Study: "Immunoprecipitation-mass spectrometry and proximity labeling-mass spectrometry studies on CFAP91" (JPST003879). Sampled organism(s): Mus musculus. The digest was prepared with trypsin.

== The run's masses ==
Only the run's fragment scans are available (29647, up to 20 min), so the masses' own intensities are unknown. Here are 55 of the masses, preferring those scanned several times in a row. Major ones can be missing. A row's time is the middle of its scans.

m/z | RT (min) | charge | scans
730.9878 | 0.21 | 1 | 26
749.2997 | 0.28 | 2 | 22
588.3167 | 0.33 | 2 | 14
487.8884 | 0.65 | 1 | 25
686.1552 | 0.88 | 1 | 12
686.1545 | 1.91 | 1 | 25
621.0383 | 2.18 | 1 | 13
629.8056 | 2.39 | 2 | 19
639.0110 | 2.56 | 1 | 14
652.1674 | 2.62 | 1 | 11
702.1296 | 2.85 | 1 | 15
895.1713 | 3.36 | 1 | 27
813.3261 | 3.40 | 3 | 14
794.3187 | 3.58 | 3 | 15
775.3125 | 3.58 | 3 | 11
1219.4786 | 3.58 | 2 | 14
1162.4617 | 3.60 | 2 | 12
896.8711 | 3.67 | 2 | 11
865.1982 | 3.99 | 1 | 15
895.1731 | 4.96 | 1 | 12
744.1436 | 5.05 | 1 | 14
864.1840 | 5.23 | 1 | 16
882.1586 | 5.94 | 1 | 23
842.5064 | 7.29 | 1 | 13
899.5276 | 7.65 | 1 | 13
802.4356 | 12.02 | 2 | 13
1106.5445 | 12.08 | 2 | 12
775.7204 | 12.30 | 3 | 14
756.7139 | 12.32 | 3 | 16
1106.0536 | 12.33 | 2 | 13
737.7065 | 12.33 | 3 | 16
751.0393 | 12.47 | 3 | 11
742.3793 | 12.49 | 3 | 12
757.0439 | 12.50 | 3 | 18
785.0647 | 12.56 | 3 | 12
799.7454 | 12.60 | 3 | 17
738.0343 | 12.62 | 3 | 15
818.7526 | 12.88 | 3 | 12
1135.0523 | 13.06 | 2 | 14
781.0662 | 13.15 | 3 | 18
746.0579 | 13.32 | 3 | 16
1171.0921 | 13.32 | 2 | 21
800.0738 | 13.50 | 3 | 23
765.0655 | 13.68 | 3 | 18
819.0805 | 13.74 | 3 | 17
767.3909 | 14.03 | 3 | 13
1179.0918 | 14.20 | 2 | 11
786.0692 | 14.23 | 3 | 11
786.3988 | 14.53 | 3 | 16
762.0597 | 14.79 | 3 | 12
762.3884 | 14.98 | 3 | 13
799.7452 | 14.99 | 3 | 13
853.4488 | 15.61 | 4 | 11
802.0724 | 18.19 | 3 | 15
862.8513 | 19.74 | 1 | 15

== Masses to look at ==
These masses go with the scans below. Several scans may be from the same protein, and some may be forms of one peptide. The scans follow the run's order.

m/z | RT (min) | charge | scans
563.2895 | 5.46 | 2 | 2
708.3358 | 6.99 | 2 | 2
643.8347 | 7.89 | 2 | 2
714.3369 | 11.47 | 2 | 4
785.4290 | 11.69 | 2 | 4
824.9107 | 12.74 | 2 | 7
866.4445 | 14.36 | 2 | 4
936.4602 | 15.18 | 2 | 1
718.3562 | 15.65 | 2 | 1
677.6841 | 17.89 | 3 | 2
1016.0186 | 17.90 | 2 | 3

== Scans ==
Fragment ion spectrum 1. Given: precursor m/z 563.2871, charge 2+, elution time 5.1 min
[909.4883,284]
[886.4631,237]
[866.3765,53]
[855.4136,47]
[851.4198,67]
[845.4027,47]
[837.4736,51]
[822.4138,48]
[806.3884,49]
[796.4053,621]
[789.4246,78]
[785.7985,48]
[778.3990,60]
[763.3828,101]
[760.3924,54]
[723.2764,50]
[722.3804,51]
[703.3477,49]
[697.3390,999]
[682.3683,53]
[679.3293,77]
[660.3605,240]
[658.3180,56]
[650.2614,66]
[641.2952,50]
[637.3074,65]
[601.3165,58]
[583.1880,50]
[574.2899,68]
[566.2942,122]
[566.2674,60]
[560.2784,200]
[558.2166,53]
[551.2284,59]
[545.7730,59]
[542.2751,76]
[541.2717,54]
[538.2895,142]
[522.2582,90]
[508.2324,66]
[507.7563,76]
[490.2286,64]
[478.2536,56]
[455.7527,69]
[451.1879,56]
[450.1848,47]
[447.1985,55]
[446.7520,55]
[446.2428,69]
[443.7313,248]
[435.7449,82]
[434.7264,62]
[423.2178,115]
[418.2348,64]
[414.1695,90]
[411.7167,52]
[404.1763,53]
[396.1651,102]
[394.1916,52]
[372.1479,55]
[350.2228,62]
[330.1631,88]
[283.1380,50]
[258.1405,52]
Marked peaks:
y3	423.2178
y4	560.2784
y5	697.3390
y6	796.4053
y7	909.4883
b3	330.1631
b5	566.2942
b6	703.3477
b8^2	490.2286
y2-18	258.1405
y4-18	542.2751
y5-18	679.3293
y6-18	778.3990
y7-18^2	446.2428
internal HHFE	551.2284
Proposed peptides:
  TDLVHHFEK | 0.99

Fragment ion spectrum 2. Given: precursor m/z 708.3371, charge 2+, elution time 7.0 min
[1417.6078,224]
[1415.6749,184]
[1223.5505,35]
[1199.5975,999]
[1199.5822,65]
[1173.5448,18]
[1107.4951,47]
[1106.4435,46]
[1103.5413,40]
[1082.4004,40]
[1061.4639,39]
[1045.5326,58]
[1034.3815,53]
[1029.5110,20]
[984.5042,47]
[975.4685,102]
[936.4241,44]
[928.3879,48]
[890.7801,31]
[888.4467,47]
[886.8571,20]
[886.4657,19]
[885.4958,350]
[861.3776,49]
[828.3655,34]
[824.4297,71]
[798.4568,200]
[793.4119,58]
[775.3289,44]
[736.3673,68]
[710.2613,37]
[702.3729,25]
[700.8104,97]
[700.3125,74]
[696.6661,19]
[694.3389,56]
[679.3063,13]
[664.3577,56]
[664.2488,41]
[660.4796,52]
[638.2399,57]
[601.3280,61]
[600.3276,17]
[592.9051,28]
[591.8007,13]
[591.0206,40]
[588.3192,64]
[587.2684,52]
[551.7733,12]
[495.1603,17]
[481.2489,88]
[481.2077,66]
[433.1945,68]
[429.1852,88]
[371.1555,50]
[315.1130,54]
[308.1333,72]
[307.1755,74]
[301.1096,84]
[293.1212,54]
Marked peaks:
y4	588.3192
y6	798.4568
y7	885.4958
y8	1045.5326
y9^2	551.7733
y10	1199.5975
b4	371.1555
b8	828.3655
y10-17^2	591.8007
b11-18	1223.5505
parent	1415.6749
internal PGC(cam)	315.1130
Proposed peptides:
  TDPGC(cam)SPIYIHR | 0.99

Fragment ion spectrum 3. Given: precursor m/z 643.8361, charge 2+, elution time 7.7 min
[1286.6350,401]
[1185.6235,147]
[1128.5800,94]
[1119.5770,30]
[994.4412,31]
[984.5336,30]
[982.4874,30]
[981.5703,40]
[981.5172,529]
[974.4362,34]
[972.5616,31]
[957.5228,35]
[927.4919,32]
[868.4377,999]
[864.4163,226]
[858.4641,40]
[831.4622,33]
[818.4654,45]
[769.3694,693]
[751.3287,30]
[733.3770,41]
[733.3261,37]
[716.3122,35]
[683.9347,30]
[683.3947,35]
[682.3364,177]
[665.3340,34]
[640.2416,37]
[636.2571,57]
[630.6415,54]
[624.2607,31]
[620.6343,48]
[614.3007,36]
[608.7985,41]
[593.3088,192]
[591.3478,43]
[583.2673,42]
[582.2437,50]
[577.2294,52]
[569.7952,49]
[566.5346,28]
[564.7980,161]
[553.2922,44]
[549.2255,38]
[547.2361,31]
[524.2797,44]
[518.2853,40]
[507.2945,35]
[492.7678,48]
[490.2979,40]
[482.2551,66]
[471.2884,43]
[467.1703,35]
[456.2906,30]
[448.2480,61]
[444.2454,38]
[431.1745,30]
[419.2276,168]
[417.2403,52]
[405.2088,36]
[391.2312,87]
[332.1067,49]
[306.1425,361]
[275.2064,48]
Marked peaks:
y2	275.2064
y4	553.2922
y5	682.3364
y6	769.3694
y7	868.4377
y8	981.5172
y9	1128.5800
y9^2	564.7980
y10^2	593.3088
b3	306.1425
b4	419.2276
y8-18^2	482.2551
b9-18	994.4412
a4	391.2312
internal SED	332.1067
internal VSED	431.1745
Proposed peptides:
  TGFLVSEDYKK | 0.99

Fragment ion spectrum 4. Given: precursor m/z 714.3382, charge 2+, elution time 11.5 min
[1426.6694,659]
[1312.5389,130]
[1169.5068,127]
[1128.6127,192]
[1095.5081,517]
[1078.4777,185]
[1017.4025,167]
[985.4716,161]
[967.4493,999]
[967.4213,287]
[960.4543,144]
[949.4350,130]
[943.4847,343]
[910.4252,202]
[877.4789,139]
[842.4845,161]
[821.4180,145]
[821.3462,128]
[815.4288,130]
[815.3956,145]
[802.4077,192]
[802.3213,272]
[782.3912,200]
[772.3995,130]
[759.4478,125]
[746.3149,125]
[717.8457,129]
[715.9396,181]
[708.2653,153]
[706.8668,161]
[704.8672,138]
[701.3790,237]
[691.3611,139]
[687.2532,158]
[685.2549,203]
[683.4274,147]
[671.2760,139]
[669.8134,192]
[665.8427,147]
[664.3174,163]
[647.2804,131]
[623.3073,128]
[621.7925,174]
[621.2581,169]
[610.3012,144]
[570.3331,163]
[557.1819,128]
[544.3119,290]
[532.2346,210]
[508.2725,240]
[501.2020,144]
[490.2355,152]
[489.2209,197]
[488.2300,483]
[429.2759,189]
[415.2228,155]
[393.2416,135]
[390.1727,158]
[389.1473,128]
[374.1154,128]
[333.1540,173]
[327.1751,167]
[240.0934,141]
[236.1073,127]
Marked peaks:
y4	508.2725
y7	910.4252
y8	967.4493
y9	1095.5081
y10^2	621.7925
b3	333.1540
b6	647.2804
y8-18	949.4350
y9-17	1078.4777
b5-17	501.2020
b9-18	1017.4025
internal C(cam)ID	389.1473
internal GFQG	390.1727
Proposed peptides:
  (cam)-AGFQGEC(cam)IDFVK | 0.70

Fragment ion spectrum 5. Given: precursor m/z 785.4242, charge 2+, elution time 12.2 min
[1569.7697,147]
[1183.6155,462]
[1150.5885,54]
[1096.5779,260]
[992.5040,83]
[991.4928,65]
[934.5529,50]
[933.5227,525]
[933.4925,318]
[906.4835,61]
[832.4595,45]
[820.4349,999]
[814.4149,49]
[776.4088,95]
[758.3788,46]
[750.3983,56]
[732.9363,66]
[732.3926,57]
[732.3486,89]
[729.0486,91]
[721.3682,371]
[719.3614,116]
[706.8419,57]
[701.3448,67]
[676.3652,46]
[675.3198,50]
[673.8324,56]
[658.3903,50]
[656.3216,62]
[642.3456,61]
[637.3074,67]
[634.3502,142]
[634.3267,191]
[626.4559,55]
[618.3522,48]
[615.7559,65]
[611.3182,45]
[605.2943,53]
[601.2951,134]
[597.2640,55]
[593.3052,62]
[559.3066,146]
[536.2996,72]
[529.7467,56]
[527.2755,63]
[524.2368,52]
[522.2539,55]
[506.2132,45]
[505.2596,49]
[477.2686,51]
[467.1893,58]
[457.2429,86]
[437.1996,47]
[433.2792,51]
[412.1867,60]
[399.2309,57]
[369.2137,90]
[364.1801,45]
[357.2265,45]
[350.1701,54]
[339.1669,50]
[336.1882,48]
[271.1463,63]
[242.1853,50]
Marked peaks:
y6	634.3267
y7	721.3682
y8	820.4349
y9	933.5227
y10	1096.5779
y11	1183.6155
b6	637.3074
b7	750.3983
y2-18	242.1853
y5-18	559.3066
y13-18^2	676.3652
b4-18	369.2137
b7-18	732.3926
parent-18^2	776.4088
internal VSY	350.1701
internal SVSY	437.1996
Proposed peptides:
  LSSVSYLVSGTESIK | 0.90

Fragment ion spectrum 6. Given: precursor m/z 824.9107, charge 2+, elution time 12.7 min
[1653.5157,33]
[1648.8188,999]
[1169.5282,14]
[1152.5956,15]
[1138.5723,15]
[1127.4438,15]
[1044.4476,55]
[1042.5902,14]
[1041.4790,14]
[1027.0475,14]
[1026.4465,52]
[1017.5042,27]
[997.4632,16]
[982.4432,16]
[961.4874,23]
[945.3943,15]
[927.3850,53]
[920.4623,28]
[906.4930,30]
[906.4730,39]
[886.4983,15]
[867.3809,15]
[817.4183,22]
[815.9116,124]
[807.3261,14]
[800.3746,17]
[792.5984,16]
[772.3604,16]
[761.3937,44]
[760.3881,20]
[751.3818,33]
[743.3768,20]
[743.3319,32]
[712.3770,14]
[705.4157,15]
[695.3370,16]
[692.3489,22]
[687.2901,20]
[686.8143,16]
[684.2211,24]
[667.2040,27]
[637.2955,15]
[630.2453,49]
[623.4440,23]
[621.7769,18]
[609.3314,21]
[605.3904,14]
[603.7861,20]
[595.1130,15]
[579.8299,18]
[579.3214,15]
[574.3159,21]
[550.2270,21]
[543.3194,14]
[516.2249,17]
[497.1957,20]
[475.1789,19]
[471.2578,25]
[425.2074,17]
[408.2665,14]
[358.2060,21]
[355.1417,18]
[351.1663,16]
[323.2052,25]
Marked peaks:
y8	906.4930
y13^2	760.3881
b5	630.2453
b6	743.3319
b8	945.3943
b9	1044.4476
b11^2	621.7769
y13-18^2	751.3818
b4-18	475.1789
b8-18	927.3850
b9-18	1026.4465
parent-18^2	815.9116
parent	1648.8188
Proposed peptides:
  EFSEHIDSVPTFLK | 0.90

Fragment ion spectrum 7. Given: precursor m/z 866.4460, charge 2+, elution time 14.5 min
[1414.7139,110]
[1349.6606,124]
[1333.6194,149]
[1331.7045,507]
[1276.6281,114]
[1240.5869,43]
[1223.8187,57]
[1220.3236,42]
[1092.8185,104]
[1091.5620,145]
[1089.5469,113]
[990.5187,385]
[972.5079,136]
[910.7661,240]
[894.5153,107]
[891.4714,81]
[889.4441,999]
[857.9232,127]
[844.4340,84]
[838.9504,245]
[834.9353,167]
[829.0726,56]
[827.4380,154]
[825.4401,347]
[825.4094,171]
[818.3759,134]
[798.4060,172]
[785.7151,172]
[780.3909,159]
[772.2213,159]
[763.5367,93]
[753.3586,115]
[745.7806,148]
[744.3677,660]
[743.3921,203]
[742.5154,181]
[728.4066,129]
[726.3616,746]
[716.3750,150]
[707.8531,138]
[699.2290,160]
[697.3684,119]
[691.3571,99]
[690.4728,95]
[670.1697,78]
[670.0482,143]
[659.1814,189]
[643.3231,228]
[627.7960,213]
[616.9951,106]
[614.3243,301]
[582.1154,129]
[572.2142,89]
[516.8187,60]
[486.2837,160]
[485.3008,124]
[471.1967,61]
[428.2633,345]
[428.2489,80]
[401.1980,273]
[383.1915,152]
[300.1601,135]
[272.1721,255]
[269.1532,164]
Marked peaks:
y2	272.1721
y4	428.2633
y6	614.3243
y8	889.4441
y12	1331.7045
b2	300.1601
b3	401.1980
b5	643.3231
b6	744.3677
b8	990.5187
y13-18	1414.7139
b3-18	383.1915
b6-18	726.3616
b7-18	825.4401
b8-18	972.5079
parent-17^2	857.9232
Proposed peptides:
  (cam)-LETLETVFQGEGVPR | 0.75

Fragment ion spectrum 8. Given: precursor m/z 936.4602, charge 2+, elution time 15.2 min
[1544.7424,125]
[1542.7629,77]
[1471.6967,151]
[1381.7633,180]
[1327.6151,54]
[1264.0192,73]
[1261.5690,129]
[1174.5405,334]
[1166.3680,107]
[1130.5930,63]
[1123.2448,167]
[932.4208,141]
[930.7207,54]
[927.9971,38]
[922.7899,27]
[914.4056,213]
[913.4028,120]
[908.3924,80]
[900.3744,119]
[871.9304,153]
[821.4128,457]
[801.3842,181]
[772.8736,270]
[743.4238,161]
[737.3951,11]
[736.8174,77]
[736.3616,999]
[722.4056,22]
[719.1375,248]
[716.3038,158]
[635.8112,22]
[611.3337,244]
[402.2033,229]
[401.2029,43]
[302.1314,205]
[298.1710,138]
Marked peaks:
y6	801.3842
y7	932.4208
y9	1174.5405
y10	1261.5690
y12	1471.6967
y12^2	736.3616
y13	1542.7629
y14^2	821.4128
b4	401.2029
b6	611.3337
y7-18	914.4056
Proposed peptides:
  TEVAPISIEMESFYQK | 0.90

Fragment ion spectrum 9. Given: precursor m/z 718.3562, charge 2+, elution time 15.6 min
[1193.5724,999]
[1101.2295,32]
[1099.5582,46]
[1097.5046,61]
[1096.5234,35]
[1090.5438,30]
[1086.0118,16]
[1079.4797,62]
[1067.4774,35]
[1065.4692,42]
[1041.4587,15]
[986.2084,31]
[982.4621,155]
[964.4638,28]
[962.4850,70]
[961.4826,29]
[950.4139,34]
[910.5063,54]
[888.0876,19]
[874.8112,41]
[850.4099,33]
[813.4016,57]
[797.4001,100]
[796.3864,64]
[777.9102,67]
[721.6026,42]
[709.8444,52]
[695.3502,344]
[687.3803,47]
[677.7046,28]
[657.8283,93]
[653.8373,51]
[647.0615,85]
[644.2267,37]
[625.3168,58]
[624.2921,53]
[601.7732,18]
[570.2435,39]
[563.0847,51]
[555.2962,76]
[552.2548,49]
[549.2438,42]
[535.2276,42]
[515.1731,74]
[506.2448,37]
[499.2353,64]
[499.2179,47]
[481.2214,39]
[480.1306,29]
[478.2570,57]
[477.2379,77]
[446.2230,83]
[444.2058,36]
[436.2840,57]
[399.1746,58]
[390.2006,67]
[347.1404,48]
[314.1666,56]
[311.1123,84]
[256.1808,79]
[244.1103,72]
Marked peaks:
y4	477.2379
y6	695.3502
y7	796.3864
y8	982.4621
y9	1096.5234
y10	1193.5724
y11^2	653.8373
y8-18	964.4638
y9-17	1079.4797
parent-17^2	709.8444
Proposed peptides:
  EIPNWTAFSGWK | 0.99

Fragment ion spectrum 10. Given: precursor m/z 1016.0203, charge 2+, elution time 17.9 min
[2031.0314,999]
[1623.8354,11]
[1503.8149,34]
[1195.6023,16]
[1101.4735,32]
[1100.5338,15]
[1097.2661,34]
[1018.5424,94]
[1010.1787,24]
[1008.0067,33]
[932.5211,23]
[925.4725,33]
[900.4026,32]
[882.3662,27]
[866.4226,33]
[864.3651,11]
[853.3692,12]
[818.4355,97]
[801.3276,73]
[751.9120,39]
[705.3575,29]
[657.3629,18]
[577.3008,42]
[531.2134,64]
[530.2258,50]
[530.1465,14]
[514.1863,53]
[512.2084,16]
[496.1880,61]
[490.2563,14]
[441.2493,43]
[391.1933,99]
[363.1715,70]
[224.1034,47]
Marked peaks:
y3	391.1933
y4	490.2563
y5	577.3008
y6	705.3575
y7	818.4355
y9	1018.5424
b5	530.2258
b8	801.3276
b9	900.4026
b11	1100.5338
b5-18	512.2084
b12-18	1195.6023
b16-17	1623.8354
parent	2031.0314
Proposed peptides:
  ESANQPSSVLSLLQSVSER | 0.99

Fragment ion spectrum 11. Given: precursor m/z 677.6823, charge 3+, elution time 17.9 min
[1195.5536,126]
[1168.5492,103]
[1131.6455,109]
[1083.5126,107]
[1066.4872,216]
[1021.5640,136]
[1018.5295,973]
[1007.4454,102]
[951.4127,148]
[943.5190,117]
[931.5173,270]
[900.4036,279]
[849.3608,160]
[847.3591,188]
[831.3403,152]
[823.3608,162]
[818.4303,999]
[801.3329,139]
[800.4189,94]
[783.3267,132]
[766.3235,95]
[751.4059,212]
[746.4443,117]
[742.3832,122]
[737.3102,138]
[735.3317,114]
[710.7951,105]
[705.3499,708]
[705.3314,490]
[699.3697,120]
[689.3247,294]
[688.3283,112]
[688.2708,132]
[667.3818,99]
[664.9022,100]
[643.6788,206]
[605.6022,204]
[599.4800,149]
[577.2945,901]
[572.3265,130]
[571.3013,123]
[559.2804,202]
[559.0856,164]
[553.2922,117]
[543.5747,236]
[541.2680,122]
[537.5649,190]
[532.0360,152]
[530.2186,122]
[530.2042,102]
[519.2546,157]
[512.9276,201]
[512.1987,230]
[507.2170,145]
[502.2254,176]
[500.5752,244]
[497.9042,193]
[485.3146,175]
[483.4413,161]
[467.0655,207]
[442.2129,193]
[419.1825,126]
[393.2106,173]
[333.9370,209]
Same neutral mass as scan 10, at another charge and at about the same time. The peaks in common include scan 10's b5, b8, b9, y5, y6 and y7.
Marked peaks:
y5	577.2945
y6	705.3499
y7	818.4303
y8	931.5173
y10	1131.6455
y14^2	751.4059
b5	530.2186
b8	801.3329
b9	900.4036
y5-18	559.2804
y6-17	688.3283
y7-18	800.4189
b8-18	783.3267
a5	502.2254
Proposed peptides:
  ESANQPSSVLSLLQSVSER | 0.90

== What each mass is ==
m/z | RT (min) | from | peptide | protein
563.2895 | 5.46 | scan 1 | TDLVHHFEK | Crybg3
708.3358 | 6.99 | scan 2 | TDPGC(cam)SPIYIHR | Crybg3
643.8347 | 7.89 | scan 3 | TGFLVSEDYKK | Crybg3
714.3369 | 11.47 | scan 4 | (cam)-AGFQGEC(cam)IDFVK (uncertain) | Crybg3, if the peptide is right
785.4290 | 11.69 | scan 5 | LSSVSYLVSGTESIK | Crybg3
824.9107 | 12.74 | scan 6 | EFSEHIDSVPTFLK | Crybg3
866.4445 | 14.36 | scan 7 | (cam)-LETLETVFQGEGVPR (uncertain) | Crybg3, if the peptide is right
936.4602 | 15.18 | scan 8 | TEVAPISIEMESFYQK | Crybg3
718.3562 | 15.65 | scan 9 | EIPNWTAFSGWK | Crybg3
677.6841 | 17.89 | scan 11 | ESANQPSSVLSLLQSVSER | Crybg3
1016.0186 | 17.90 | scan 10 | ESANQPSSVLSLLQSVSER | Crybg3

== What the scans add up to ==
- Scans 1, 2, 3, 5, 6, 8, 9, 10 and 11: 8 peptides of Beta-gamma crystallin domain containing 3 (Crybg3, A0A338P6N4). These scans cover residues 1362-1376, 1424-1434, 1638-1653, 2029-2037, 2098-2116, 2377-2388, 2475-2488 and 2796-2807 of its 2952 residues. Scans 4 and 7 may belong here too.